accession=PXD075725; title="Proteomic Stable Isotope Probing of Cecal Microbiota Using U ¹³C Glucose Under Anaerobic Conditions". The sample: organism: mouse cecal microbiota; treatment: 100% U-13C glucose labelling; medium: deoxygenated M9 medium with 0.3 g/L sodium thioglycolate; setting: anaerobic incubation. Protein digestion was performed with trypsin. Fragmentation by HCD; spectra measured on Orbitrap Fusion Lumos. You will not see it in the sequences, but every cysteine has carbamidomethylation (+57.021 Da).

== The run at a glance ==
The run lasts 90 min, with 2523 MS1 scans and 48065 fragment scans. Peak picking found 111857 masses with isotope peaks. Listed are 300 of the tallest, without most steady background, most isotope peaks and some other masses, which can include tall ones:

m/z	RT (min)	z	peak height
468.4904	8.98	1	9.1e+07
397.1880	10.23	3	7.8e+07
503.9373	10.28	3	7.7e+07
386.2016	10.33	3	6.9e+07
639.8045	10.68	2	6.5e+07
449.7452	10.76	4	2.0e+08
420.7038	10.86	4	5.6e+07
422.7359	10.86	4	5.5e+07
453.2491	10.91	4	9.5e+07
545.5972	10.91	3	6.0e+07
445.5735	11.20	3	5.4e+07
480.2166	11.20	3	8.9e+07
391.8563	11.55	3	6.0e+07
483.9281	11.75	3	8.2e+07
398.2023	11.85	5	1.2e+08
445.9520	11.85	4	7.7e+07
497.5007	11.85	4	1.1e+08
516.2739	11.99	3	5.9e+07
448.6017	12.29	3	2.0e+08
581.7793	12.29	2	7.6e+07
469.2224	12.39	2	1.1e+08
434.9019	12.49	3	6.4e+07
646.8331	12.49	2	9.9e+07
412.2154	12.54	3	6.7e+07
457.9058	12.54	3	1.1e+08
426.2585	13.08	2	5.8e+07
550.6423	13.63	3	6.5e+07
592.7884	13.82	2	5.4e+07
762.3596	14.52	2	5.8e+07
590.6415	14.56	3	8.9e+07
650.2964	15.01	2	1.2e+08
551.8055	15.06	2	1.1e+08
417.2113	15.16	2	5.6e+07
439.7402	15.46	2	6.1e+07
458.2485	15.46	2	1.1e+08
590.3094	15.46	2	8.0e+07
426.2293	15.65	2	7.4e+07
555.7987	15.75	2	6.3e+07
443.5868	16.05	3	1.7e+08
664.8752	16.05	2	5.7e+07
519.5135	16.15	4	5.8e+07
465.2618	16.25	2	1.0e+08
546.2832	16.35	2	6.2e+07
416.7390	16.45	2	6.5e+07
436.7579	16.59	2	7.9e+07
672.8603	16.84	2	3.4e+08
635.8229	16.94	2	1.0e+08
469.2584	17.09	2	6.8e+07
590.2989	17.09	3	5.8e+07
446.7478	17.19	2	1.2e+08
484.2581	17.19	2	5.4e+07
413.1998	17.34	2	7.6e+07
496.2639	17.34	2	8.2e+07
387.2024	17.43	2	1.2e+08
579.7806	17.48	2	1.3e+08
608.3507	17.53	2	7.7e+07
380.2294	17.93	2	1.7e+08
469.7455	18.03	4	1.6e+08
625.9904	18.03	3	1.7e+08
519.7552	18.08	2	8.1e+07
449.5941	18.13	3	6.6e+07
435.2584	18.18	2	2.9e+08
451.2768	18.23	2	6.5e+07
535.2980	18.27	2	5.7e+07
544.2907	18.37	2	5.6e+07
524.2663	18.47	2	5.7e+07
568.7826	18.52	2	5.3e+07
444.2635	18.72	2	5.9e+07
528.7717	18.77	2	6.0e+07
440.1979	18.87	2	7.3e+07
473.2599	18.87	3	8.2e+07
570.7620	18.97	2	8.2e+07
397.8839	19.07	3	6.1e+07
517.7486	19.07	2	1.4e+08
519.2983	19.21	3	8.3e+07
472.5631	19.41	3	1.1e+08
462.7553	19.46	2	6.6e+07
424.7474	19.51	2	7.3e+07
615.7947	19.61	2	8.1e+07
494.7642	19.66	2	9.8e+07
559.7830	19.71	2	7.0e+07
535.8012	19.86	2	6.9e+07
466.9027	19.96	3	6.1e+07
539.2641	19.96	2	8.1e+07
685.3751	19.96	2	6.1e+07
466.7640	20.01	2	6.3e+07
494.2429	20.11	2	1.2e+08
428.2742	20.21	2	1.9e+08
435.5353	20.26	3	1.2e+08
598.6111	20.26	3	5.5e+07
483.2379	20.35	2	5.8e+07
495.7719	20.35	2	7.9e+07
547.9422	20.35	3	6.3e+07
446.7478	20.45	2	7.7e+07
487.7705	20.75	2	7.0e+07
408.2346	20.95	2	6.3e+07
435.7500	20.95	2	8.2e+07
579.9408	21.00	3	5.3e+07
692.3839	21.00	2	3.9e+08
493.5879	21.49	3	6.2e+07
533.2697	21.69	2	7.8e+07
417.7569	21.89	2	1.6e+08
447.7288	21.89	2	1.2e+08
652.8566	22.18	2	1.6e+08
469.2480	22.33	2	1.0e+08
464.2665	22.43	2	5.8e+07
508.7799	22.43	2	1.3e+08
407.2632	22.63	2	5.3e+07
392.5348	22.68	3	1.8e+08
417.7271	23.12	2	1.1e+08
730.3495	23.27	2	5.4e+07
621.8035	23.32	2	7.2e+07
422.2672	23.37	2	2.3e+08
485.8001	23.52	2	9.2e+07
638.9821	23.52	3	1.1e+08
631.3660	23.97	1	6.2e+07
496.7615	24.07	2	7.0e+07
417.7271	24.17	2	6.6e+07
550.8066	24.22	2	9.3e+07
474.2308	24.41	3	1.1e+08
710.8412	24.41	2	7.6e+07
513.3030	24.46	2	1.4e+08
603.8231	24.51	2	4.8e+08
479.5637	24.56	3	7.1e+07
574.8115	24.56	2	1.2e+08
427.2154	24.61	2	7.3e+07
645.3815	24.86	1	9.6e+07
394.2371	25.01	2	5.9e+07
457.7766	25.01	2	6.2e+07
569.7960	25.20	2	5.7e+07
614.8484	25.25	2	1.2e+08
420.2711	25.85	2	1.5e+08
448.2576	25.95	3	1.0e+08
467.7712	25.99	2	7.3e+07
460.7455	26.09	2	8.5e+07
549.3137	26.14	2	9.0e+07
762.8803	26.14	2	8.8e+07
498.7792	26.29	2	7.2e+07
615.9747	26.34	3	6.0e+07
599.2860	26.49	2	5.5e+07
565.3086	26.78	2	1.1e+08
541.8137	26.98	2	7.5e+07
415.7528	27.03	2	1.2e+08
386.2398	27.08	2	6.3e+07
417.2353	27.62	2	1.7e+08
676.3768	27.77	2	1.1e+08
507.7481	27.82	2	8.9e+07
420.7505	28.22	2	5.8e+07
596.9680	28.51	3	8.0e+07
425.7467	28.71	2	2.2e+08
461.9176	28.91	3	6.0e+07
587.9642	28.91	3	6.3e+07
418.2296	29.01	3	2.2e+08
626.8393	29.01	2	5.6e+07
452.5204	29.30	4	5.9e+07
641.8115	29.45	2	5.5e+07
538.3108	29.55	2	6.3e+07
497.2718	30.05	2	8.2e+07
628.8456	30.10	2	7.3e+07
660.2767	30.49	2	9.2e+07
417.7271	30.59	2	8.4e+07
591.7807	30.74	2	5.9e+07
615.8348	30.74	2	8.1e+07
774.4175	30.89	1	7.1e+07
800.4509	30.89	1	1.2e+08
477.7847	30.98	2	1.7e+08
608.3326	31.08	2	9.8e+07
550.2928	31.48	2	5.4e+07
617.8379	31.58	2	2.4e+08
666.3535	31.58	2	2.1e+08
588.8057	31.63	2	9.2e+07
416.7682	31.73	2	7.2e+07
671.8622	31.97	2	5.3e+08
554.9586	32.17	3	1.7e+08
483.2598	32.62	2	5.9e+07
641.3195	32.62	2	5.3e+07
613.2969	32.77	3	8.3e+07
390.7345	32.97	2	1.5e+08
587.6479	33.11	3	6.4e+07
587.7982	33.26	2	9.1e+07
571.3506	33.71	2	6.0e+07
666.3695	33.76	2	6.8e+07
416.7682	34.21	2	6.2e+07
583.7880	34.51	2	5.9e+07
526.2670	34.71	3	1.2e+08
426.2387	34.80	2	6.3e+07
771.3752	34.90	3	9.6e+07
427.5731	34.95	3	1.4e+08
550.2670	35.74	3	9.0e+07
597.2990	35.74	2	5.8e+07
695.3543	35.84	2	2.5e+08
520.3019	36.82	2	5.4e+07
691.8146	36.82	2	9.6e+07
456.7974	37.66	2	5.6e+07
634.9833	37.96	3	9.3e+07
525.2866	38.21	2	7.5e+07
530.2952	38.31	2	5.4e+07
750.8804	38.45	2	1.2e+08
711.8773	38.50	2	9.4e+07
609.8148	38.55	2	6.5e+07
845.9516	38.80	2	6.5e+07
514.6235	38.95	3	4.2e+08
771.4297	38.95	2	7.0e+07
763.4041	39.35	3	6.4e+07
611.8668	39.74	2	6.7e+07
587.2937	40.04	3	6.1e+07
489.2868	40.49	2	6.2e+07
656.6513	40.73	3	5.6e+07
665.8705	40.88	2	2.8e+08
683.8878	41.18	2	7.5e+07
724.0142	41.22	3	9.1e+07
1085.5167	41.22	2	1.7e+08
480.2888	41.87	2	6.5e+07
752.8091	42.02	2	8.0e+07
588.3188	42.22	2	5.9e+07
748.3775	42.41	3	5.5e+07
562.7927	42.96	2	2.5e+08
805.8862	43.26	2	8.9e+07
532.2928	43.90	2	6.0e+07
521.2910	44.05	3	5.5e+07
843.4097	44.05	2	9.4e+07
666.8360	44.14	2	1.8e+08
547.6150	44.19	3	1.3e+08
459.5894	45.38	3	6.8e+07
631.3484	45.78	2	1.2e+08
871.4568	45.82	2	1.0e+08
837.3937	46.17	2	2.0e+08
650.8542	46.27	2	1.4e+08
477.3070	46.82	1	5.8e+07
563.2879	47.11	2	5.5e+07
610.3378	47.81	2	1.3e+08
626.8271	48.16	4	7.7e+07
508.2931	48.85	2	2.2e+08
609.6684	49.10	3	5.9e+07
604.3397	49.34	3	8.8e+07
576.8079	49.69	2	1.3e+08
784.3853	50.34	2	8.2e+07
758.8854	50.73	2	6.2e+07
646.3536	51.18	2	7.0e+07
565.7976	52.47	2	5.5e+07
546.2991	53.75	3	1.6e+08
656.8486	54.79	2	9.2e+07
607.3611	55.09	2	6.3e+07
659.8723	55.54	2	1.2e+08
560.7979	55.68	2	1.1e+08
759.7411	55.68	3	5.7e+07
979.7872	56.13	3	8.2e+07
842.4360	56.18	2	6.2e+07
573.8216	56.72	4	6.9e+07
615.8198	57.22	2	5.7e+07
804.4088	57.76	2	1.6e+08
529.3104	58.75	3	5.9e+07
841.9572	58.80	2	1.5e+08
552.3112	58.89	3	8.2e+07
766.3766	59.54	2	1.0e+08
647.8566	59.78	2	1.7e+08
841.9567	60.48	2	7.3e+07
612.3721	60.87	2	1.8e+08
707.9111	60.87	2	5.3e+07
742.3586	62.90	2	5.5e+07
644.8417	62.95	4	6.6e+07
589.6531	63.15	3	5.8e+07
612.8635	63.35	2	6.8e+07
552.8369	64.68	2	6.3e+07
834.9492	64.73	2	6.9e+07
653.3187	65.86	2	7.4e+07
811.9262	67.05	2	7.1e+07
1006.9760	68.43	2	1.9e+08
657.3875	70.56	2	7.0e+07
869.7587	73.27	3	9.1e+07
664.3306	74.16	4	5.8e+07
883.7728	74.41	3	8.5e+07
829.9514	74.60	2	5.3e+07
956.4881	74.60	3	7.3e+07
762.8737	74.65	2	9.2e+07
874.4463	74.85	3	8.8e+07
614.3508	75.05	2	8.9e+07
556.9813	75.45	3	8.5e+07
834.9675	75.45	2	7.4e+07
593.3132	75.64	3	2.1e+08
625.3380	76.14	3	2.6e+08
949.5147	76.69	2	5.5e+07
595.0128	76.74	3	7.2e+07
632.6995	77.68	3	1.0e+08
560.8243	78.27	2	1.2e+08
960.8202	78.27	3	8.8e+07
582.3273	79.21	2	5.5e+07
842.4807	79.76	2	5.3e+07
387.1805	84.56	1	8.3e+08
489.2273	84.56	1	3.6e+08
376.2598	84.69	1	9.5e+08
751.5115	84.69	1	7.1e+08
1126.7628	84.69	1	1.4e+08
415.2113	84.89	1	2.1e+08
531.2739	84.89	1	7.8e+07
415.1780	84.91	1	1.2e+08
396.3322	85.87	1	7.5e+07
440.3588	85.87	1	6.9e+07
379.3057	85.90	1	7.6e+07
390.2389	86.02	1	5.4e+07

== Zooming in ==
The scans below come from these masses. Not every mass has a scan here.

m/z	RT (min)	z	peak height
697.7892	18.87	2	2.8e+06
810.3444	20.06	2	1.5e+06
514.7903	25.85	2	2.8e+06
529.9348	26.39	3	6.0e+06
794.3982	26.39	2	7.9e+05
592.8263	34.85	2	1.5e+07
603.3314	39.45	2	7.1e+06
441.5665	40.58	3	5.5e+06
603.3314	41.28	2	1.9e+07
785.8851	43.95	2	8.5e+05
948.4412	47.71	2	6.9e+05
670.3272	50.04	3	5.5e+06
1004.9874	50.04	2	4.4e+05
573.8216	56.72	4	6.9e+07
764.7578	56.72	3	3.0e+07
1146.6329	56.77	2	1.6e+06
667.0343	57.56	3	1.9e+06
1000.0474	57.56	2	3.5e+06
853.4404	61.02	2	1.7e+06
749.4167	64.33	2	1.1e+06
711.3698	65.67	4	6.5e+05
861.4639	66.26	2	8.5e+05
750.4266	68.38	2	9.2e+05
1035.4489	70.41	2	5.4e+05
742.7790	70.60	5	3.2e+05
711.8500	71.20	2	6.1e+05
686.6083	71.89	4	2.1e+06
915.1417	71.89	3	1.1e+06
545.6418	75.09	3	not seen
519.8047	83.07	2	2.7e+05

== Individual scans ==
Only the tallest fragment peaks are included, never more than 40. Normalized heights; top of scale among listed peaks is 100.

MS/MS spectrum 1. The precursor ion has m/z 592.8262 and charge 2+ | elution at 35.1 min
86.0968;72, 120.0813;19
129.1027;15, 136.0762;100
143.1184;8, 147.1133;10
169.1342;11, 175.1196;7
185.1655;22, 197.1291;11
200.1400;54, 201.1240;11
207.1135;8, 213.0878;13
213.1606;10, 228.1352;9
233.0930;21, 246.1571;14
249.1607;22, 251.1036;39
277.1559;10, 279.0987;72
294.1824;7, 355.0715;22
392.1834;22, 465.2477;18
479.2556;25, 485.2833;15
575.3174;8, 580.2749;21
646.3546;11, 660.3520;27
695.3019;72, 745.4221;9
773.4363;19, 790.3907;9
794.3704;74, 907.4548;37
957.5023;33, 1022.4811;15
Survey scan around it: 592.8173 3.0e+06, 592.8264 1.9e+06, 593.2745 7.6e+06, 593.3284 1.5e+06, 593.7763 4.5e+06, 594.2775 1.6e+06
Potential peptides:
1) AGSPVIGMVTPR, 90%
Ions assigned: 175.1196 (y1); 660.3520 (y6); 773.4363 (y7); 485.2833 (y9 2+); 86.0968 (Imm-L/I)

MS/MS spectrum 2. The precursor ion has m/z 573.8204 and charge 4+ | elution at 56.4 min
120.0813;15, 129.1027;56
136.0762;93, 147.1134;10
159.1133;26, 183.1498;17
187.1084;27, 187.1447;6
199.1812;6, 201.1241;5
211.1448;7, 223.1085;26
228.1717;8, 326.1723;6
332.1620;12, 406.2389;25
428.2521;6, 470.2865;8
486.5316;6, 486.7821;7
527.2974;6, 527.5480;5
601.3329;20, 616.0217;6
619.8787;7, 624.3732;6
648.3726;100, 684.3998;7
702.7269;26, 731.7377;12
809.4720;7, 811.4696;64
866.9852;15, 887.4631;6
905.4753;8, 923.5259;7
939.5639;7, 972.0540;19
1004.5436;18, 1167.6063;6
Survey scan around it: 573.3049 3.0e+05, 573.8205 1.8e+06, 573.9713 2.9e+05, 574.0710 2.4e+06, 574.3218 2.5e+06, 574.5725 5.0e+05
Potential peptides:
1) VSYPIDHIESIVKPISAGPAAK, 99%
Ions assigned: 147.1134 (y1); 601.3329 (y7); 811.4696 (y9); 406.2389 (y9 2+); 939.5639 (y10); 470.2865 (y10 2+); 619.8787 (y13 2+); 684.3998 (y14 2+); 809.4720 (y16 2+); 866.9852 (y17 2+); 923.5259 (y18 2+); 616.0217 (y18 3+); 972.0540 (y19 2+); 648.3726 (y19 3+); 486.5316 (y19 4+); 702.7269 (y20 3+); 527.2974 (y20 4+); 731.7377 (y21 3+); 187.1084 (b2); 129.1027 (y1-H2O); 201.1241 (y2-NH3); 332.1620 (b3-H2O); 159.1133 (a2); 183.1498 (int PI-CO); 211.1448 (int PI); 228.1717 (int VK); 326.1723 (int PID); 136.0762 (Imm-Y); 486.7821 (y19 4+ iso1); 527.5480 (y20 4+ iso1)

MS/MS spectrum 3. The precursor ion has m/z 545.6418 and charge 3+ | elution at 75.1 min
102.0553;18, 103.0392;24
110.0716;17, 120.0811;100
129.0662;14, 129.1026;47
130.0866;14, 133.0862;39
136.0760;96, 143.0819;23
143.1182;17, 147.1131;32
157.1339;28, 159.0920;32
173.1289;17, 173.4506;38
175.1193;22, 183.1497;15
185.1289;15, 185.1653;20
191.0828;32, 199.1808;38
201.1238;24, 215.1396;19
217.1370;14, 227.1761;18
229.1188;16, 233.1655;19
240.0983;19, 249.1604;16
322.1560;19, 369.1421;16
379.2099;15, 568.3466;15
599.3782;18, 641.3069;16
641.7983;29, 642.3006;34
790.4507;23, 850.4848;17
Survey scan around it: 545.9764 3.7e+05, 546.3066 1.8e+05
Potential peptides:
1) EQEILAIVNHIIDK, 60%
2) none of these, 40%
Ions assigned: 147.1131 (y1); 568.3466 (y10 2+); 129.1026 (y1-H2O); 130.0866 (y1-NH3); 240.0983 (b2-H2O); 369.1421 (b3-H2O); 102.0553 (a1); 110.0716 (Imm-H)

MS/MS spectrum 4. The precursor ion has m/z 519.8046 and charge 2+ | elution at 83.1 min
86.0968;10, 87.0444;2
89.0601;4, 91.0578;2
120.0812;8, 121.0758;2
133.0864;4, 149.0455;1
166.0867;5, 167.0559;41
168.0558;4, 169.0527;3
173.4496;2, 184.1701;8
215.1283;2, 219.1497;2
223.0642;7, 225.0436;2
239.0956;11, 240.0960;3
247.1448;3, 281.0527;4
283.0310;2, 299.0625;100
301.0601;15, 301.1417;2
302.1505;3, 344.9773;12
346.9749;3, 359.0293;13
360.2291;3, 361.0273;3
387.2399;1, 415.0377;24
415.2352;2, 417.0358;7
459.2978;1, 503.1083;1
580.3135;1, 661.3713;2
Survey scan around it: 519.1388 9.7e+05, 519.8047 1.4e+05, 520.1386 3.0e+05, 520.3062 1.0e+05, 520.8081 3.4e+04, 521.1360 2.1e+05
Potential peptides:
1) VFIVPGFIF, 50%
2) none of these, 50%
Ions assigned: 166.0867 (y1); 580.3135 (y5); 247.1448 (b2); 360.2291 (b3); 459.2978 (b4); 219.1497 (a2); 86.0968 (Imm-L/I); 120.0812 (Imm-F)

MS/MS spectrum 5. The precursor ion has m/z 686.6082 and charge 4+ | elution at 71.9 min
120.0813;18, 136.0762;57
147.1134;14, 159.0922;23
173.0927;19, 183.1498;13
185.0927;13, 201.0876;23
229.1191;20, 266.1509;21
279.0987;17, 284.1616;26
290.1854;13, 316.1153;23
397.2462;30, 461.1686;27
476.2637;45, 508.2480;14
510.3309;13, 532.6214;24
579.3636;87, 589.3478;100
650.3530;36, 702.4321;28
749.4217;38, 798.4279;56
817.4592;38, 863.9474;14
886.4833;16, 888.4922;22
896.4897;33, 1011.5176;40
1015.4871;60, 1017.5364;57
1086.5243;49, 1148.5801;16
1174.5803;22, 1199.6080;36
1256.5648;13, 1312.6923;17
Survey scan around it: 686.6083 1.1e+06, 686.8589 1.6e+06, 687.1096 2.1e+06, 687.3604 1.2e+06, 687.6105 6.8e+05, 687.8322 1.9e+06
Potential peptides:
1) HGPIALIDAEMPSVIIAPNDHLYEK, 99%
Ions assigned: 147.1134 (y1); 1015.4871 (y8); 508.2480 (y8 2+); 1086.5243 (y9); 1199.6080 (y10); 1312.6923 (y11); 798.4279 (y14 2+); 532.6214 (y14 3+); 863.9474 (y15 2+); 476.2637 (b5); 589.3478 (b6); 702.4321 (b7); 817.4592 (b8); 888.4922 (b9); 1017.5364 (b10); 1148.5801 (b11); 173.0927 (int AE-CO); 185.0927 (int PS); 201.0876 (int AE); 229.1191 (int ID); 266.1509 (int PSV-H2O); 284.1616 (int PSV); 316.1153 (int DAE); 397.2462 (int PSVI); 510.3309 (int PSVII); 136.0762 (Imm-Y)

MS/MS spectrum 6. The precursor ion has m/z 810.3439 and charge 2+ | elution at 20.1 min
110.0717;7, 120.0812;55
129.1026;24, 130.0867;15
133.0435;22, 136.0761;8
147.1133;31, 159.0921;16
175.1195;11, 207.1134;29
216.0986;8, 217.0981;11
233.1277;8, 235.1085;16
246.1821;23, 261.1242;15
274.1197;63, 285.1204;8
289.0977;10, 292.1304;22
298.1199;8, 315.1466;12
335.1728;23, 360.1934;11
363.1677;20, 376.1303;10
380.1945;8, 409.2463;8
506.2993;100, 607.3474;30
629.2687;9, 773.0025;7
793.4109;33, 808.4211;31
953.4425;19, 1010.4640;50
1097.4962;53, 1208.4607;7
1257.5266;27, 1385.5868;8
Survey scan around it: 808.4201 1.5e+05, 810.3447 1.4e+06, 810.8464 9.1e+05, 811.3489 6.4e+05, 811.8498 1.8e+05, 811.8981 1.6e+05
Potential peptides:
1) FSGACSGCGETPYVK, 99%
Ions assigned: 147.1133 (y1); 246.1821 (y2); 409.2463 (y3); 506.2993 (y4); 607.3474 (y5); 793.4109 (y7); 953.4425 (y8); 1010.4640 (y9); 1097.4962 (y10); 1257.5266 (y11); 629.2687 (y11 2+); 1385.5868 (y13); 235.1085 (b2); 292.1304 (b3); 363.1677 (b4); 129.1026 (y1-H2O); 130.0867 (y1-NH3); 217.0981 (b2-H2O); 274.1197 (b3-H2O); 207.1134 (a2); 335.1728 (a4); 216.0986 (int SGA); 233.1277 (int PY-CO); 261.1242 (int PY); 289.0977 (int GAC); 360.1934 (int PYV); 376.1303 (int SGAC); 120.0812 (Imm-F); 133.0435 (Imm-C(cam)); 136.0761 (Imm-Y)

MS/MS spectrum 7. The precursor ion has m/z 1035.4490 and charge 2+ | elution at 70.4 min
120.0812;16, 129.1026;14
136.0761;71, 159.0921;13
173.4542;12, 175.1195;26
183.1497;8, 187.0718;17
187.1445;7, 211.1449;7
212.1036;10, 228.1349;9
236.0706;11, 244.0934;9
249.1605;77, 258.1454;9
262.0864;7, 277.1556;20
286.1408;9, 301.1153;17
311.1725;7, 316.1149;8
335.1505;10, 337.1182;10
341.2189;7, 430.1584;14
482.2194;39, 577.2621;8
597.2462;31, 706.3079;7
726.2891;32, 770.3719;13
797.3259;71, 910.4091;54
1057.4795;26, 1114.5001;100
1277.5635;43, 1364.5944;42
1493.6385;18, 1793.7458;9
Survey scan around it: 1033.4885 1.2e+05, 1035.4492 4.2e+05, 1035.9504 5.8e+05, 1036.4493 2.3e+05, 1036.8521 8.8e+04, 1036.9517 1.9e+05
Potential peptides:
1) YLGGGEESYGFLAEDFCR, 99%
Ions assigned: 175.1195 (y1); 335.1505 (y2); 482.2194 (y3); 597.2462 (y4); 726.2891 (y5); 797.3259 (y6); 910.4091 (y7); 1057.4795 (y8); 1114.5001 (y9); 1277.5635 (y10); 1364.5944 (y11); 1493.6385 (y12); 1793.7458 (y16); 277.1556 (b2); 577.2621 (b6); 706.3079 (b7); 249.1605 (a2); 187.0718 (int GE); 228.1349 (int LGG); 244.0934 (int GGE); 301.1153 (int GGGE); 316.1149 (int GEE); 120.0812 (Imm-F); 136.0761 (Imm-Y)

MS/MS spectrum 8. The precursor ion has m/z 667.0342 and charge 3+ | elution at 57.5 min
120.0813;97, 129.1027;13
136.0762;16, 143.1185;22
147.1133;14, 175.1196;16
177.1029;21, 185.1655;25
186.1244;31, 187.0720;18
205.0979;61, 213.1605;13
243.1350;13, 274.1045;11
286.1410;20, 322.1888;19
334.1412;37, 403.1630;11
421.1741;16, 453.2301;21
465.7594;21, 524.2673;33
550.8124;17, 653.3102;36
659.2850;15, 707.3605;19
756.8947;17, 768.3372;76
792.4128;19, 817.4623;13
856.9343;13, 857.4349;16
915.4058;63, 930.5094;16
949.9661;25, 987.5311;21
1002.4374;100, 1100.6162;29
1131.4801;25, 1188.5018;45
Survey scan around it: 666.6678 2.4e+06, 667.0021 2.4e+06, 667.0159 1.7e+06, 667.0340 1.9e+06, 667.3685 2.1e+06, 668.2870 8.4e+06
Potential peptides:
1) VIEGVAQTTPSVMQLGAAVK, 60%
2) none of these, 40%
Ions assigned: 147.1133 (y1); 817.4623 (y8); 1100.6162 (y11); 550.8124 (y11 2+); 213.1605 (b2); 129.1027 (y1-H2O); 185.1655 (a2)

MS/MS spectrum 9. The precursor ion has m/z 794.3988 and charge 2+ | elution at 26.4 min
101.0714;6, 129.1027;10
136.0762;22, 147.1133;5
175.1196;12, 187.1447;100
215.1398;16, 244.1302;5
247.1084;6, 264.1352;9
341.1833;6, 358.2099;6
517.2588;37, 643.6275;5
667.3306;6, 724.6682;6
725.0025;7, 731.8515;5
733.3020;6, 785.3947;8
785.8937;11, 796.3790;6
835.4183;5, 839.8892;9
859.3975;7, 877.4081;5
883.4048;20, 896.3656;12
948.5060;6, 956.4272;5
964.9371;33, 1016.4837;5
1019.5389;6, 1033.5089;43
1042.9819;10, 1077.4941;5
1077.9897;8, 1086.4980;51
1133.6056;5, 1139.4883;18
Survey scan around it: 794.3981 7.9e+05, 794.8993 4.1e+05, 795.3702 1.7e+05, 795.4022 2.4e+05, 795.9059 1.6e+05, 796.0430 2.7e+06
Potential peptides:
1) QYYGETSEILKEK, 60%
2) none of these, 40%
Ions assigned: 147.1133 (y1); 1133.6056 (y10); 129.1027 (y1-H2O); 101.0714 (a1); 264.1352 (a2); 785.3947 (parent-H2O 2+); 785.8937 (parent-NH3 2+); 136.0762 (Imm-Y)

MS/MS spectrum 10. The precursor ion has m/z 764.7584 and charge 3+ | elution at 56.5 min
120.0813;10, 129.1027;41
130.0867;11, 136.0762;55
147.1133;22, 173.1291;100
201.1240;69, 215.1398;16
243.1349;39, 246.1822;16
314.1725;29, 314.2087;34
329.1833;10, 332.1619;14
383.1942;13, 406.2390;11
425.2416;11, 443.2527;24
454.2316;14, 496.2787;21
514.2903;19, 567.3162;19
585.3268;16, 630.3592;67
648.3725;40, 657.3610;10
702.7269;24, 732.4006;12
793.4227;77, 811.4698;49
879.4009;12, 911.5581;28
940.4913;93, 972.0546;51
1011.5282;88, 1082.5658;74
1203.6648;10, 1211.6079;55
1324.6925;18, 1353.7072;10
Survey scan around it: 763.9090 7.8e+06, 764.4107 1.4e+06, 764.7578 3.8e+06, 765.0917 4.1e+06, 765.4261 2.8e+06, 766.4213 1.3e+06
Same neutral mass as scan 2, in a different charge state and at about the same time. The peaks in common include that scan's y1, y9, y9 2+, y19 2+, y19 3+ and y20 3+.
Potential peptides:
1) VSYPIDHIESIVKPISAGPAAK, 90%
Ions assigned: 147.1133 (y1); 811.4698 (y9); 406.2390 (y9 2+); 972.0546 (y19 2+); 648.3725 (y19 3+); 702.7269 (y20 3+); 1353.7072 (b12); 129.1027 (y1-H2O); 130.0867 (y1-NH3); 201.1240 (y2-NH3); 332.1619 (b3-H2O); 732.4006 (b13-H2O 2+); 329.1833 (int ISAG); 443.2527 (int IESI); 136.0762 (Imm-Y)

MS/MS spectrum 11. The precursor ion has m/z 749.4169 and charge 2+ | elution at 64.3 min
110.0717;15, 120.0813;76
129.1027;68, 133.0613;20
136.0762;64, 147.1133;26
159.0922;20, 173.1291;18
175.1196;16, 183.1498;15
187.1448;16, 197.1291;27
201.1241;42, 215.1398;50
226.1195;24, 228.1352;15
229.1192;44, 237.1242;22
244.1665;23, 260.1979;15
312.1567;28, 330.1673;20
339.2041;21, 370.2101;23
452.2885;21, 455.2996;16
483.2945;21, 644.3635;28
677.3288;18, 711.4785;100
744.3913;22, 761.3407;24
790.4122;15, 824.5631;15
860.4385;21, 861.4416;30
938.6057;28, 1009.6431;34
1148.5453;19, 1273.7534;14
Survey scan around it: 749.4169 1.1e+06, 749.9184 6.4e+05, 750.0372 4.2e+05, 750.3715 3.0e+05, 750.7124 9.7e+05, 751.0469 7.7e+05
Potential peptides:
1) GLGAAIISAPSIGGTVN, 70%
2) none of these, 30%
Ions assigned: 133.0613 (y1); 744.3913 (y8); 228.1352 (b3); 370.2101 (b5); 483.2945 (b6); 455.2996 (a6)

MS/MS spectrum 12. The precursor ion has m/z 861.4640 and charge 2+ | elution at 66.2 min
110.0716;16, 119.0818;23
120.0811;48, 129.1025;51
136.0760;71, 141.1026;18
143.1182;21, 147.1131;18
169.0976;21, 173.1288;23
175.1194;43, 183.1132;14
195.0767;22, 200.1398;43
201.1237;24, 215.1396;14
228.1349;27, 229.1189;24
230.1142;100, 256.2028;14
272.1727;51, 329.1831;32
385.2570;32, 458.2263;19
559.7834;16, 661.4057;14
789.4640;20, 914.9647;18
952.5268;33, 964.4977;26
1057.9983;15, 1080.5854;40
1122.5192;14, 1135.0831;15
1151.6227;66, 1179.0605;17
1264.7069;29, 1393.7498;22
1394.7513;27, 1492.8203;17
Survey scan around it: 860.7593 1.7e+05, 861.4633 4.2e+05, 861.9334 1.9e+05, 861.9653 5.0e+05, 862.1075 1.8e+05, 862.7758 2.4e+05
Potential peptides:
1) TQVELAQYQYLLPR, 99%
Ions assigned: 175.1194 (y1); 272.1727 (y2); 385.2570 (y3); 661.4057 (y5); 789.4640 (y6); 952.5268 (y7); 1080.5854 (y8); 1151.6227 (y9); 1264.7069 (y10); 1393.7498 (y11); 1492.8203 (y12); 230.1142 (b2); 329.1831 (b3); 458.2263 (b4); 200.1398 (int QV-CO); 201.1237 (int VE-CO); 228.1349 (int QV); 229.1189 (int VE); 136.0760 (Imm-Y); 1394.7513 (y11 iso1)

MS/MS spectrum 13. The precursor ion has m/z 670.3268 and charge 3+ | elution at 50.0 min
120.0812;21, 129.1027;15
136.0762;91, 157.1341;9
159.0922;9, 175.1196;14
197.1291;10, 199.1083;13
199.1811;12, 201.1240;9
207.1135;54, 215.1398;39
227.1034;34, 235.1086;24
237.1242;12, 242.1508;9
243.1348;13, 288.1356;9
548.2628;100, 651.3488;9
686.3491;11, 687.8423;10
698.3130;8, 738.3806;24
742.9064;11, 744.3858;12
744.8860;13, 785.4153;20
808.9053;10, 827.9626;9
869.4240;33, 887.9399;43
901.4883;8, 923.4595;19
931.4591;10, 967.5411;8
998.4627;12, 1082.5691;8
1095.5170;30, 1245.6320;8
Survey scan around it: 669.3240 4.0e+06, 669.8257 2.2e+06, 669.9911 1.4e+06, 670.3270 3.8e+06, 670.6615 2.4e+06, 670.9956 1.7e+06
Potential peptides:
1) YAGTEIEYDGSKYIIMR, 99%
Ions assigned: 175.1196 (y1); 967.5411 (y8); 1082.5691 (y9); 1245.6320 (y10); 687.8423 (y11 2+); 744.3858 (y12 2+); 808.9053 (y13 2+); 887.9399 (y15 2+); 923.4595 (y16 2+); 235.1086 (b2); 207.1135 (a2); 136.0762 (Imm-Y); 744.8860 (y12 2+ iso1)

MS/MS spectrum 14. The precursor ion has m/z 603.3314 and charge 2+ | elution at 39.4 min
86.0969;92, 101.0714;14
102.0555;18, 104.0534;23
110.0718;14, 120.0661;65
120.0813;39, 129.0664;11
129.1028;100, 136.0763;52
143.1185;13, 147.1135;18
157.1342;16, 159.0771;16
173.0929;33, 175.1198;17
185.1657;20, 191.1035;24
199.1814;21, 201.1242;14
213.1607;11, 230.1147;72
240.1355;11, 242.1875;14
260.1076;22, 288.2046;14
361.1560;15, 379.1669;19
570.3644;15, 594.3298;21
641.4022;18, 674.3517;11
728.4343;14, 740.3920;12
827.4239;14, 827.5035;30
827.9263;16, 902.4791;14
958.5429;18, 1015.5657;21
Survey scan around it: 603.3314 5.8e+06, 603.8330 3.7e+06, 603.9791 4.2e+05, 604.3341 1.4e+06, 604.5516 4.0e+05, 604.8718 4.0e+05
Potential peptides:
1) LKGASLASVMGAT, 99%
Ions assigned: 120.0661 (y1); 191.1035 (y2); 379.1669 (y4); 242.1875 (b2); 570.3644 (b6); 641.4022 (b7); 728.4343 (b8); 827.5035 (b9); 958.5429 (b10); 1015.5657 (b11); 102.0555 (y1-H2O); 173.0929 (y2-H2O); 230.1147 (y3-H2O); 361.1560 (y4-H2O); 594.3298 (parent-H2O 2+); 101.0714 (int GA-CO); 129.0664 (int GA); 159.0771 (int AS); 201.1242 (int SL); 260.1076 (int MGA); 86.0969 (Imm-L/I); 104.0534 (Imm-M)

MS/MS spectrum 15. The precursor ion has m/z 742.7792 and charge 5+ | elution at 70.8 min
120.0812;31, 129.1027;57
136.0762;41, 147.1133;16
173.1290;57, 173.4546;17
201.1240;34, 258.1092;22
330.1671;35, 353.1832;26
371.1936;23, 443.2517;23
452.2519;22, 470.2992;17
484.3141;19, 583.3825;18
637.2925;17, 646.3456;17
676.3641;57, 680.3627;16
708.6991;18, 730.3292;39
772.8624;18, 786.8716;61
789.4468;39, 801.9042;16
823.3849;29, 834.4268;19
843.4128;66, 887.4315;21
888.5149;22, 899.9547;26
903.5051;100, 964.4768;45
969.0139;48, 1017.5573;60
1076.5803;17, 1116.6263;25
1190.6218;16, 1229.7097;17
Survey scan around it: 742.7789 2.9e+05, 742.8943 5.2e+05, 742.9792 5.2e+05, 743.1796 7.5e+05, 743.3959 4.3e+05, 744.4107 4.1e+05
Potential peptides: no reliable match

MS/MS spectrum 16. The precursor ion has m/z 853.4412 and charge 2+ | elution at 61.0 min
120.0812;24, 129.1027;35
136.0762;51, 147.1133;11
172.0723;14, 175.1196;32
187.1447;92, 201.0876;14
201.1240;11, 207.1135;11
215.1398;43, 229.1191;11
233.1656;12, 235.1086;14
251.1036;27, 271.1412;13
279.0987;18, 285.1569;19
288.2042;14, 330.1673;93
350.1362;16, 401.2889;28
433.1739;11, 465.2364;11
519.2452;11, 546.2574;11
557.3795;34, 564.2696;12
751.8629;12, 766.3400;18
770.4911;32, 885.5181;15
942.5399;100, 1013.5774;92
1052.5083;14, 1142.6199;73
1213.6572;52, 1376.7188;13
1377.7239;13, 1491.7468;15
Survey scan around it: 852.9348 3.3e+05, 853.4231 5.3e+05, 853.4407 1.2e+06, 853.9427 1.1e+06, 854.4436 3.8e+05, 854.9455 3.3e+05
Potential peptides: not identified

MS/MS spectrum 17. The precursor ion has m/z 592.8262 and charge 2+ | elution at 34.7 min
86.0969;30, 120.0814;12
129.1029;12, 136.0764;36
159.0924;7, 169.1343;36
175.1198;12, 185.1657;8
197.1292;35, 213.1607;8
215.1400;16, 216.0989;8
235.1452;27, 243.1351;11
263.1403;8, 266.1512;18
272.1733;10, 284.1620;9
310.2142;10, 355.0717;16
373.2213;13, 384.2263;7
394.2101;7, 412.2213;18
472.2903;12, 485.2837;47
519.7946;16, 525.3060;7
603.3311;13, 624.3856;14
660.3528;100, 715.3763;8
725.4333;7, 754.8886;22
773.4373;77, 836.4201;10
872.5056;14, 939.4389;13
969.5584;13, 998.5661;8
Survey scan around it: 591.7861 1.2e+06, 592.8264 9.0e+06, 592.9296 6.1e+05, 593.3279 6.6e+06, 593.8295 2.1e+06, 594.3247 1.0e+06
The same precursor as scan 1 and at about the same time. Recurring here: that scan's y1, y6, y7 and y9 2+.
Potential peptides:
1) AGSPVIGMVTPR, 99%
Ions assigned: 175.1198 (y1); 272.1733 (y2); 373.2213 (y3); 472.2903 (y4); 603.3311 (y5); 660.3528 (y6); 773.4373 (y7); 872.5056 (y8); 969.5584 (y9); 485.2837 (y9 2+); 216.0989 (b3); 412.2213 (b5); 525.3060 (b6); 519.7946 (y10-H2O 2+); 394.2101 (b5-H2O); 384.2263 (a5); 169.1343 (int PV-CO); 185.1657 (int VI-CO); 197.1292 (int PV); 213.1607 (int VI); 266.1512 (int SPV-H2O); 284.1620 (int SPV); 310.2142 (int PVI); 86.0969 (Imm-L/I)

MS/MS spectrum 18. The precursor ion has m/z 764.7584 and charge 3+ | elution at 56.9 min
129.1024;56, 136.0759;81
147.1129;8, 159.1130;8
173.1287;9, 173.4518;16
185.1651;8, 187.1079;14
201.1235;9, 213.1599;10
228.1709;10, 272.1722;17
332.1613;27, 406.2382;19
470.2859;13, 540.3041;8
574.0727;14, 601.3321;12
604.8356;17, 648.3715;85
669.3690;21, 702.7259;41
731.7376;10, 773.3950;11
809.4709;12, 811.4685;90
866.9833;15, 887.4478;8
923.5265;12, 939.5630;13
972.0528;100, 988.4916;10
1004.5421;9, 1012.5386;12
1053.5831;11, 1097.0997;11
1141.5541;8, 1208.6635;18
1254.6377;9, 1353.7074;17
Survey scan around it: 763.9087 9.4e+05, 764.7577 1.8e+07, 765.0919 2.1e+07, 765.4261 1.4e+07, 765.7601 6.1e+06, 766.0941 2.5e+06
Same precursor as scan 10 and at about the same time. The peaks in common include that scan's b12, y1, y9, y9 2+, y19 2+, y19 3+ and y20 3+.
Potential peptides:
1) VSYPIDHIESIVKPISAGPAAK, 99%
Ions assigned: 147.1129 (y1); 601.3321 (y7); 811.4685 (y9); 406.2382 (y9 2+); 939.5630 (y10); 470.2859 (y10 2+); 809.4709 (y16 2+); 866.9833 (y17 2+); 923.5265 (y18 2+); 972.0528 (y19 2+); 648.3715 (y19 3+); 1053.5831 (y20 2+); 702.7259 (y20 3+); 1097.0997 (y21 2+); 731.7376 (y21 3+); 187.1079 (b2); 1141.5541 (b10); 1254.6377 (b11); 1353.7074 (b12); 129.1024 (y1-H2O); 201.1235 (y2-NH3); 332.1613 (b3-H2O); 159.1130 (a2); 185.1651 (int IV-CO); 213.1599 (int IV); 228.1709 (int VK); 136.0759 (Imm-Y)

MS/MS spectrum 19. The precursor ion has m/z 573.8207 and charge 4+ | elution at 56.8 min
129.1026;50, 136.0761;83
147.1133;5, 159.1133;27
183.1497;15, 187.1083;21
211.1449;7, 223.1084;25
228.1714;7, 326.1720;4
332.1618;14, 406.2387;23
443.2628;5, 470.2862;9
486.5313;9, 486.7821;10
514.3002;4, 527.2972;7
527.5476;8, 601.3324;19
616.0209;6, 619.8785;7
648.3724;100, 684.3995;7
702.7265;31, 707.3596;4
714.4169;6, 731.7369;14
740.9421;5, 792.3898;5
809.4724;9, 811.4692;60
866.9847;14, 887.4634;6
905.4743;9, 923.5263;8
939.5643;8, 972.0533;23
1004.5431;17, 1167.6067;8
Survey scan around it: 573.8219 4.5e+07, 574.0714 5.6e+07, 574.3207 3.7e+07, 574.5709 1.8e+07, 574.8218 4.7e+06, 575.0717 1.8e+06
Same neutral mass as scan 10, at another charge and at about the same time. Recurring here: scan 10's y1, y9, y9 2+, y19 2+, y19 3+ and y20 3+.
Potential peptides:
1) VSYPIDHIESIVKPISAGPAAK, 99%
Ions assigned: 147.1133 (y1); 443.2628 (y5); 514.3002 (y6); 601.3324 (y7); 714.4169 (y8); 811.4692 (y9); 406.2387 (y9 2+); 939.5643 (y10); 470.2862 (y10 2+); 619.8785 (y13 2+); 684.3995 (y14 2+); 740.9421 (y15 2+); 809.4724 (y16 2+); 866.9847 (y17 2+); 923.5263 (y18 2+); 616.0209 (y18 3+); 972.0533 (y19 2+); 648.3724 (y19 3+); 486.5313 (y19 4+); 702.7265 (y20 3+); 527.2972 (y20 4+); 731.7369 (y21 3+); 187.1083 (b2); 129.1026 (y1-H2O); 332.1618 (b3-H2O); 159.1133 (a2); 183.1497 (int PI-CO); 211.1449 (int PI); 228.1714 (int VK); 326.1720 (int PID); 136.0761 (Imm-Y); 486.7821 (y19 4+ iso1); 527.5476 (y20 4+ iso1)

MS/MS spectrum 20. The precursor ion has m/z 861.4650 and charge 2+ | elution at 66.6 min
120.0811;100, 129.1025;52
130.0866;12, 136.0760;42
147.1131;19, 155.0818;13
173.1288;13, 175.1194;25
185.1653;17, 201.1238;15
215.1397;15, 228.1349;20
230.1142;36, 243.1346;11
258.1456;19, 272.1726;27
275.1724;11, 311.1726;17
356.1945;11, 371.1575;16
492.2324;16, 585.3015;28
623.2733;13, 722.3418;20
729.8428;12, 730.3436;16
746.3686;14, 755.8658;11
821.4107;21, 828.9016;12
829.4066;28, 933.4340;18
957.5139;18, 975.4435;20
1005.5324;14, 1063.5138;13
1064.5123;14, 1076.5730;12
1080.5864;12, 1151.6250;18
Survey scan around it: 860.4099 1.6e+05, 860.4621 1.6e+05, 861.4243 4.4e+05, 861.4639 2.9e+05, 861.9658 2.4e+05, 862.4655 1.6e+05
The same precursor as scan 12 and at about the same time. The peaks in common include that scan's b2, y1, y2, y8 and y9.
Potential peptides:
1) TQVELAQYQYLLPR, 90%
Ions assigned: 175.1194 (y1); 272.1726 (y2); 1080.5864 (y8); 1151.6250 (y9); 230.1142 (b2); 311.1726 (b3-H2O); 136.0760 (Imm-Y)

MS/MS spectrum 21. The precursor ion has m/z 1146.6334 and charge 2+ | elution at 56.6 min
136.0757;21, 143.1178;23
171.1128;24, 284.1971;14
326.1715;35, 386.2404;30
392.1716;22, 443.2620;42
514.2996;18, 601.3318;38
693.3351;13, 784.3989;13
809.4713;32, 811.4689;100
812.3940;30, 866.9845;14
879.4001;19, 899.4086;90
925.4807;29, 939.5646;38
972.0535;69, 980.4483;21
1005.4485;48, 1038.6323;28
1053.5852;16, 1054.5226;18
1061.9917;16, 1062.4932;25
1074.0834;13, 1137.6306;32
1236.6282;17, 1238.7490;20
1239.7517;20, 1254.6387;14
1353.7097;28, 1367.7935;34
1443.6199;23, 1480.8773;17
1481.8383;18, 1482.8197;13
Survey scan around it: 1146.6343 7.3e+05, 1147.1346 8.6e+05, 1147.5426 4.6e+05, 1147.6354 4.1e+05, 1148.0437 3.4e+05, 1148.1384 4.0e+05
Same neutral mass as scan 2, in a different charge state and at about the same time. Recurring here: that scan's y7, y9, y10, y16 2+, y17 2+ and y19 2+.
Potential peptides:
1) VSYPIDHIESIVKPISAGPAAK, 99%
Ions assigned: 386.2404 (y4); 443.2620 (y5); 514.2996 (y6); 601.3318 (y7); 811.4689 (y9); 939.5646 (y10); 1038.6323 (y11); 1238.7490 (y13); 1367.7935 (y14); 1480.8773 (y15); 809.4713 (y16 2+); 866.9845 (y17 2+); 972.0535 (y19 2+); 1053.5852 (y20 2+); 812.3940 (b7); 925.4807 (b8); 1054.5226 (b9); 1254.6387 (b11); 1353.7097 (b12); 1236.6282 (b11-H2O); 784.3989 (a7); 1137.6306 (parent-H2O 2+); 326.1715 (int PID); 136.0757 (Imm-Y); 1239.7517 (y13 iso1)
Probably co-isolated: AVLPDPGSLGENYTGETSIGCR, charge 2, m/z 1147.04; its peaks: 171.1128 (b2); 284.1971 (b3); 392.1716 (y3); 693.3351 (y6); 879.4001 (y8); 980.4483 (y9); 1443.6199 (y13)

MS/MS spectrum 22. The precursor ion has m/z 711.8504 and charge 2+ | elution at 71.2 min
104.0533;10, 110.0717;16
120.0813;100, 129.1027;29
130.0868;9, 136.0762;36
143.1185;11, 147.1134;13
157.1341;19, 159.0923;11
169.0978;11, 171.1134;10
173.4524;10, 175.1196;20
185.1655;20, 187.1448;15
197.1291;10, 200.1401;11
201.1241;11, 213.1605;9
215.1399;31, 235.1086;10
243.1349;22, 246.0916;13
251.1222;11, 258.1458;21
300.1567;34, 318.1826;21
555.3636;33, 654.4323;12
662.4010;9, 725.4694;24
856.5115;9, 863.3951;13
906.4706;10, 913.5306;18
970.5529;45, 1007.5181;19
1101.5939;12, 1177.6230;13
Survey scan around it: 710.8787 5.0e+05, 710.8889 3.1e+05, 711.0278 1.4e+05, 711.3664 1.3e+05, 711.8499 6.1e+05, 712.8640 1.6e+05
Potential peptides:
1) AIDFIEEIGMER, 90%
Ions assigned: 175.1196 (y1); 863.3951 (y7); 300.1567 (b3); 157.1341 (a2); 104.0533 (Imm-M); 120.0813 (Imm-F)

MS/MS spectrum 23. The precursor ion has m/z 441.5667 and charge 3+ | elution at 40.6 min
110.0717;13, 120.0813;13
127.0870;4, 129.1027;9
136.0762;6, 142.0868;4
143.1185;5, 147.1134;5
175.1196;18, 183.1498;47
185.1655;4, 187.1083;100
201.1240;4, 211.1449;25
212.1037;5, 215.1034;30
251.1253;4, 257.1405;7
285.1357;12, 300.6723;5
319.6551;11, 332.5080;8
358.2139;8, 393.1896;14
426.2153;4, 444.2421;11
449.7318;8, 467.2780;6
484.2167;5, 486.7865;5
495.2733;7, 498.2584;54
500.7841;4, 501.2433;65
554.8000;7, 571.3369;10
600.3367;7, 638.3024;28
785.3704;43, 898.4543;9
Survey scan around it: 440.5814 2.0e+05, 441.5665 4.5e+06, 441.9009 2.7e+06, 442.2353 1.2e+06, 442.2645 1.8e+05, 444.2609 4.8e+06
Potential peptides:
1) DVIPIFHPNDR, 99%
Ions assigned: 175.1196 (y1); 501.2433 (y4); 251.1253 (y4 2+); 638.3024 (y5); 319.6551 (y5 2+); 785.3704 (y6); 393.1896 (y6 2+); 898.4543 (y7); 449.7318 (y7 2+); 498.2584 (y8 2+); 332.5080 (y8 3+); 554.8000 (y9 2+); 215.1034 (b2); 484.2167 (y4-NH3); 187.1083 (a2); 183.1498 (int IP-CO); 211.1449 (int IP); 212.1037 (int PN); 257.1405 (int FH-CO); 285.1357 (int FH); 358.2139 (int PIF); 495.2733 (int PIFH); 110.0717 (Imm-H); 120.0813 (Imm-F)

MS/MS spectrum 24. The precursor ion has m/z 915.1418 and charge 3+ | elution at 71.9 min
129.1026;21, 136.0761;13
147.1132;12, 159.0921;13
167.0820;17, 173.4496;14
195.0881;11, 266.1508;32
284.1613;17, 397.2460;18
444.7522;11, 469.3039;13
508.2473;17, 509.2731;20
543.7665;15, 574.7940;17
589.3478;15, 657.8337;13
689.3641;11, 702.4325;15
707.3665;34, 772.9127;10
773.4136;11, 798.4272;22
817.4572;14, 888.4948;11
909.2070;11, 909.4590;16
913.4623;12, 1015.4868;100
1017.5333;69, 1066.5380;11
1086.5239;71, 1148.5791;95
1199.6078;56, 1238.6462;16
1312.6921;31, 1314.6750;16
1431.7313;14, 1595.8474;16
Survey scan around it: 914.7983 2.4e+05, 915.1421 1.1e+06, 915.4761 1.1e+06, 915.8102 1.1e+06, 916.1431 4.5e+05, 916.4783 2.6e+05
The same neutral mass as scan 5, at another charge and at about the same time. Shared peaks include that scan's b11, y1, y8, y8 2+, y9, y10, y11 and y14 2+.
Potential peptides:
1) HGPIALIDAEMPSVIIAPNDHLYEK, 99%
Ions assigned: 147.1132 (y1); 689.3641 (y5); 1015.4868 (y8); 508.2473 (y8 2+); 1086.5239 (y9); 543.7665 (y9 2+); 1199.6078 (y10); 1312.6921 (y11); 1595.8474 (y14); 798.4272 (y14 2+); 195.0881 (b2); 589.3478 (b6); 702.4325 (b7); 817.4572 (b8); 888.4948 (b9); 444.7522 (b9 2+); 1017.5333 (b10); 509.2731 (b10 2+); 1148.5791 (b11); 574.7940 (b11 2+); 1431.7313 (b14); 772.9127 (b15 2+); 129.1026 (y1-H2O); 657.8337 (b13-H2O 2+); 707.3665 (b14-H2O 2+); 266.1508 (int PSV-H2O); 284.1613 (int PSV); 397.2460 (int PSVI); 136.0761 (Imm-Y); 773.4136 (b15 2+ iso1)

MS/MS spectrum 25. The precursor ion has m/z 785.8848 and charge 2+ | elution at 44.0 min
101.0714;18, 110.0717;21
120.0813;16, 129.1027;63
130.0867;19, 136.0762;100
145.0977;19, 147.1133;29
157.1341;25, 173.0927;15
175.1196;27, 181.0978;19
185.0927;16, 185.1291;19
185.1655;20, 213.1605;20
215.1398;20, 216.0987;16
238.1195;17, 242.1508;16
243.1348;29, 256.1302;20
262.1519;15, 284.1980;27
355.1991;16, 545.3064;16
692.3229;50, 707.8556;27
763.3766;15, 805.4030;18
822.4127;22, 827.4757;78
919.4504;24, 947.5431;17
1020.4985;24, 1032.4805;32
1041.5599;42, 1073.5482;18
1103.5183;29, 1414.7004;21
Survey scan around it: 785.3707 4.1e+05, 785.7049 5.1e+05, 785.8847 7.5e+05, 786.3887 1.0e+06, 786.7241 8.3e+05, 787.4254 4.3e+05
Potential peptides:
1) [Gln->pyro-Glu]-QYYGETSEILKEK, 60%
2) none of these, 40%
Ions assigned: 147.1133 (y1); 947.5431 (y8); 129.1027 (y1-H2O); 130.0867 (y1-NH3); 101.0714 (Imm-Q); 136.0762 (Imm-Y)

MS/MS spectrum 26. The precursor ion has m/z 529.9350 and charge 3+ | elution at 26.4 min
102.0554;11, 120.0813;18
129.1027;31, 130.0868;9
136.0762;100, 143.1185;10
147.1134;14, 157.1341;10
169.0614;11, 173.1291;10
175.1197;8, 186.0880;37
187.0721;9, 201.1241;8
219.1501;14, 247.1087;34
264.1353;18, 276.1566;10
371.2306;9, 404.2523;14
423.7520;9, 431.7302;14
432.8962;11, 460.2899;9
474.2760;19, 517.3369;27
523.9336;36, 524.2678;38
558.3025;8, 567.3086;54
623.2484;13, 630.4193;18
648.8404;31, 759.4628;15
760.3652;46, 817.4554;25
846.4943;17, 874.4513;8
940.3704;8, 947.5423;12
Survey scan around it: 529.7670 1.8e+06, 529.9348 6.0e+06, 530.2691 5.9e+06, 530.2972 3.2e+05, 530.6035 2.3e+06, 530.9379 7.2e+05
Potential peptides:
1) QYYGETSEILKEK, 99%
Ions assigned: 147.1134 (y1); 276.1566 (y2); 404.2523 (y3); 517.3369 (y4); 630.4193 (y5); 759.4628 (y6); 846.4943 (y7); 423.7520 (y7 2+); 947.5423 (y8); 474.2760 (y8 2+); 567.3086 (y10 2+); 648.8404 (y11 2+); 432.8962 (y11 3+); 129.1027 (y1-H2O); 130.0868 (y1-NH3); 371.2306 (y6-H2O 2+); 558.3025 (y10-H2O 2+); 623.2484 (b5-H2O); 940.3704 (b8-H2O); 264.1353 (a2); 523.9336 (parent-H2O 3+); 169.0614 (int GE-H2O); 187.0721 (int GE); 102.0554 (Imm-E); 136.0762 (Imm-Y); 524.2678 (parent-H2O 3+ iso1)

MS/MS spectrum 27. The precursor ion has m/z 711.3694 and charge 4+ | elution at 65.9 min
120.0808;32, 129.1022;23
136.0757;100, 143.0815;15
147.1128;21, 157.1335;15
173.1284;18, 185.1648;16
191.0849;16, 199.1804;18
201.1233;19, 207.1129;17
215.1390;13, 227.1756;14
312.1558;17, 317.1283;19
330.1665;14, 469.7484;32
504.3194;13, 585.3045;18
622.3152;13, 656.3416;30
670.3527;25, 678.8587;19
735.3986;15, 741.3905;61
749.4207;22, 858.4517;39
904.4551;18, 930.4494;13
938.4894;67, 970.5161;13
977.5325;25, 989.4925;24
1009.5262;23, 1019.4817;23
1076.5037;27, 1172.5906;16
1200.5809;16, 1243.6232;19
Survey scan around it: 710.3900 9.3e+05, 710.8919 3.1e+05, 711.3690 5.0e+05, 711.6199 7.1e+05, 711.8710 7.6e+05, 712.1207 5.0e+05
Potential peptides:
1) AIREAEAYDGPSLIIAYAPCINHGIK, 45%
2) AIREAEAYDGPSLIIAYAPCINHGLK, 45%
The sequence fits with Ile and with Leu.
Ions assigned (best match): 147.1128 (y1); 938.4894 (y8); 469.7484 (y8 2+); 1009.5262 (y9); 1172.5906 (y10); 1243.6232 (y11); 622.3152 (y11 2+); 678.8587 (y12 2+); 735.3986 (y13 2+); 670.3527 (b6); 741.3905 (b7); 904.4551 (b8); 1019.4817 (b9); 1076.5037 (b10); 129.1022 (y1-H2O); 157.1335 (a2); 199.1804 (int LI-CO); 227.1756 (int LI); 136.0757 (Imm-Y)
Probably co-isolated: LSEIDLSGTPFLK, charge 2, m/z 710.39; its peaks: 201.1233 (b2); 330.1665 (b3); 504.3194 (y4); 749.4207 (y7); 977.5325 (y9)

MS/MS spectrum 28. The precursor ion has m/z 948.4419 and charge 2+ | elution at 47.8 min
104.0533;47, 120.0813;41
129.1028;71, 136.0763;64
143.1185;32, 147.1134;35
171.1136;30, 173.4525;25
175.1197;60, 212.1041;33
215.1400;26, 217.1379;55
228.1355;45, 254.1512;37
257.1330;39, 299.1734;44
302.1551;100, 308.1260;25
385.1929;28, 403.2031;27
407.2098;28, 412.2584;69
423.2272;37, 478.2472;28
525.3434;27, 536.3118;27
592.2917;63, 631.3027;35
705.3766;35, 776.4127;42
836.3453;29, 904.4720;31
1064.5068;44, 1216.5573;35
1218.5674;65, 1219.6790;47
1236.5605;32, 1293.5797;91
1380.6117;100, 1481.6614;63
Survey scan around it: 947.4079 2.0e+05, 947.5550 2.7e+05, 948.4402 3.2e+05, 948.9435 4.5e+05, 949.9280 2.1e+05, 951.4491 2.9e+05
Potential peptides:
1) IGMLTSGGDCQALNATMR, 99%
Ions assigned: 175.1197 (y1); 407.2098 (y3); 478.2472 (y4); 592.2917 (y5); 705.3766 (y6); 776.4127 (y7); 904.4720 (y8); 1064.5068 (y9); 1236.5605 (y11); 1293.5797 (y12); 1380.6117 (y13); 1481.6614 (y14); 171.1136 (b2); 302.1551 (b3); 143.1185 (a2); 215.1400 (int LT); 228.1355 (int LN); 299.1734 (int ALN); 403.2031 (int GMLT); 104.0533 (Imm-M)

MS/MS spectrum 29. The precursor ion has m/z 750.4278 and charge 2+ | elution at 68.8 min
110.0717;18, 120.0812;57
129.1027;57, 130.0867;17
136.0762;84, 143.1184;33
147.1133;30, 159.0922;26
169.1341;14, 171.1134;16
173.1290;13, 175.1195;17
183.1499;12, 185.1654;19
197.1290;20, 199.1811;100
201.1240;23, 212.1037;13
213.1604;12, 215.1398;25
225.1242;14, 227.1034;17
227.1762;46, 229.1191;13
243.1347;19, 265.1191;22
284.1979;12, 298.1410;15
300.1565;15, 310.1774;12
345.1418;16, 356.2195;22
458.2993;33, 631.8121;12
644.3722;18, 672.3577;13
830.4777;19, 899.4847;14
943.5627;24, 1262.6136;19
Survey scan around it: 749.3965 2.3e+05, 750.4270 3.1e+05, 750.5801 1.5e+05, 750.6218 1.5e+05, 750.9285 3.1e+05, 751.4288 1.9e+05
Potential peptides:
1) LSDAAVISVWPTIK, 90%
Ions assigned: 147.1133 (y1); 458.2993 (y4); 644.3722 (y5); 830.4777 (y7); 943.5627 (y8); 201.1240 (b2); 129.1027 (y1-H2O); 130.0867 (y1-NH3); 298.1410 (b3-H2O); 173.1290 (a2); 284.1979 (int AVI); 345.1418 (int SDAA); 159.0922 (Imm-W)

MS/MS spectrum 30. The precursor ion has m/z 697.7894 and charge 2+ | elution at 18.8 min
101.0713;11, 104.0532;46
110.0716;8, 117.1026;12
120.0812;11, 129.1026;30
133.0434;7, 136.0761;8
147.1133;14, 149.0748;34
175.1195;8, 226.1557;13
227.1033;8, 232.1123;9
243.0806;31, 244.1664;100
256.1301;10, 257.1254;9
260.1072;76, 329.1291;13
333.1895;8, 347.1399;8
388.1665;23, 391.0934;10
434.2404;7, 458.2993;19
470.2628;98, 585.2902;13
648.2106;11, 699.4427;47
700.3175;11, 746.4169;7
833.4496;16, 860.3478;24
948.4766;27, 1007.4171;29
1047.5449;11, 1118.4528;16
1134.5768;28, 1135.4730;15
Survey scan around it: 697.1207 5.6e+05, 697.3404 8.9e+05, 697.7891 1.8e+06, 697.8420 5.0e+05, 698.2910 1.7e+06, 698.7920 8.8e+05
Potential peptides:
1) MQQFCDDPEPK, 99%
Ions assigned: 147.1133 (y1); 244.1664 (y2); 470.2628 (y4); 585.2902 (y5); 700.3175 (y6); 860.3478 (y7); 1007.4171 (y8); 1135.4730 (y9); 260.1072 (b2); 388.1665 (b3); 129.1026 (y1-H2O); 226.1557 (y2-H2O); 1118.4528 (y9-NH3); 243.0806 (b2-NH3); 232.1123 (a2); 227.1033 (int PE); 257.1254 (int QQ); 391.0934 (int CDD); 101.0713 (Imm-Q); 104.0532 (Imm-M); 120.0812 (Imm-F); 133.0434 (Imm-C(cam))

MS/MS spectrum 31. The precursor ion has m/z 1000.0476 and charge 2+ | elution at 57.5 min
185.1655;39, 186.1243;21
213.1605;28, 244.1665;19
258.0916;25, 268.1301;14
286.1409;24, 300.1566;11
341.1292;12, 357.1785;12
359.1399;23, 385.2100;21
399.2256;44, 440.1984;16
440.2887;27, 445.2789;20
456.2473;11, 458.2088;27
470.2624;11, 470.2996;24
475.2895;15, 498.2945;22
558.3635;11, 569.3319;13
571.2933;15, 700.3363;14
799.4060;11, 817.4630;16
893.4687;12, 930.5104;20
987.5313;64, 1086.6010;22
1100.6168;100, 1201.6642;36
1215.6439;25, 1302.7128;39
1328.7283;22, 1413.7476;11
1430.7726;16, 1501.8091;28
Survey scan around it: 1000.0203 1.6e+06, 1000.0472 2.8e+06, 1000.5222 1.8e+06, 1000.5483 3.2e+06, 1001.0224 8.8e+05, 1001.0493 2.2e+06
Potential peptides:
1) VIEGVAQTTPSVMQLGAAVK, 99%
Ions assigned: 445.2789 (y5); 558.3635 (y6); 817.4630 (y8); 1100.6168 (y11); 1201.6642 (y12); 1302.7128 (y13); 1430.7726 (y14); 1501.8091 (y15); 213.1605 (b2); 399.2256 (b4); 498.2945 (b5); 569.3319 (b6); 1413.7476 (y14-NH3); 185.1655 (a2); 470.2996 (a5); 268.1301 (int EGV-H2O); 286.1409 (int EGV); 300.1566 (int IEG); 357.1785 (int EGVA); 385.2100 (int TPSV)
Probably co-isolated: NVPCTVIEVGPCVVTQVK, charge 2, m/z 1000.02; its peaks: 475.2895 (y4); 930.5104 (y8); 987.5313 (y9); 1086.6010 (y10); 1215.6439 (y11); 1328.7283 (y12)

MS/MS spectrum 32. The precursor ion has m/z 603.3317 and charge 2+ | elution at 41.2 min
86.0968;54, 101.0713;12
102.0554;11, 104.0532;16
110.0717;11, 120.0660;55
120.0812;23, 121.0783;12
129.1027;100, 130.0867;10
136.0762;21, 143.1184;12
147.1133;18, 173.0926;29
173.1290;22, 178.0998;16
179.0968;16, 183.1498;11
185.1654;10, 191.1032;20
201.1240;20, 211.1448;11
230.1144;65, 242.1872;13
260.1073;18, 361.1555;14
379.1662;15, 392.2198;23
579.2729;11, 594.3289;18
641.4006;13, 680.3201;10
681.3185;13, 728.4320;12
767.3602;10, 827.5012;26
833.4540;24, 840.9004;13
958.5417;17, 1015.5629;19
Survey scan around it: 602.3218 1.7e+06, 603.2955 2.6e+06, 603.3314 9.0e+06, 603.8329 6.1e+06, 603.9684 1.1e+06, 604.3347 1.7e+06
The same precursor as scan 14, but 2 min later. Recurring here: that scan's b7, b8, b9, b10, b11, y1, y2 and y4.
Potential peptides:
1) LKGASLASVMGAT, 99%
Ions assigned: 120.0660 (y1); 191.1032 (y2); 379.1662 (y4); 242.1872 (b2); 641.4006 (b7); 728.4320 (b8); 827.5012 (b9); 958.5417 (b10); 1015.5629 (b11); 102.0554 (y1-H2O); 173.0926 (y2-H2O); 230.1144 (y3-H2O); 361.1555 (y4-H2O); 594.3289 (parent-H2O 2+); 173.1290 (int SL-CO); 201.1240 (int SL); 260.1073 (int MGA); 86.0968 (Imm-L/I); 104.0532 (Imm-M)

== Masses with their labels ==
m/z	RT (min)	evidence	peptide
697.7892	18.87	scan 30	MQQFCDDPEPK
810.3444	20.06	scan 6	FSGACSGCGETPYVK
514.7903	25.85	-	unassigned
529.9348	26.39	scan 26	QYYGETSEILKEK
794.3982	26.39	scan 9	QYYGETSEILKEK (uncertain)
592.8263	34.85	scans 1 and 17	AGSPVIGMVTPR
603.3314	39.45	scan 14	LKGASLASVMGAT
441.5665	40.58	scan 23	DVIPIFHPNDR
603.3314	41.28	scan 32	LKGASLASVMGAT
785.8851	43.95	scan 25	[Gln->pyro-Glu]-QYYGETSEILKEK (uncertain)
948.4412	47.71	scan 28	IGMLTSGGDCQALNATMR
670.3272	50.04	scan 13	YAGTEIEYDGSKYIIMR
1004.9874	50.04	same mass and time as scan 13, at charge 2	YAGTEIEYDGSKYIIMR
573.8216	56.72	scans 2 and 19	VSYPIDHIESIVKPISAGPAAK
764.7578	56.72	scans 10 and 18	VSYPIDHIESIVKPISAGPAAK
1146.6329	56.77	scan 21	VSYPIDHIESIVKPISAGPAAK
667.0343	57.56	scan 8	VIEGVAQTTPSVMQLGAAVK (uncertain)
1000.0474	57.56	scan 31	VIEGVAQTTPSVMQLGAAVK
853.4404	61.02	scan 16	unassigned
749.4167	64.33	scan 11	GLGAAIISAPSIGGTVN (uncertain)
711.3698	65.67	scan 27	AIREAEAYDGPSLIIAYAPCINHGIK (I or L uncertain)
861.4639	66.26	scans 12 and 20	TQVELAQYQYLLPR
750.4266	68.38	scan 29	LSDAAVISVWPTIK
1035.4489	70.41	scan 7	YLGGGEESYGFLAEDFCR
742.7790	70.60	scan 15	unassigned
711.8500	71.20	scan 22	AIDFIEEIGMER
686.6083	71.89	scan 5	HGPIALIDAEMPSVIIAPNDHLYEK
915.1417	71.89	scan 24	HGPIALIDAEMPSVIIAPNDHLYEK
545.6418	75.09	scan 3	EQEILAIVNHIIDK (uncertain)
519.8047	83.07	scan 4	VFIVPGFIF (uncertain)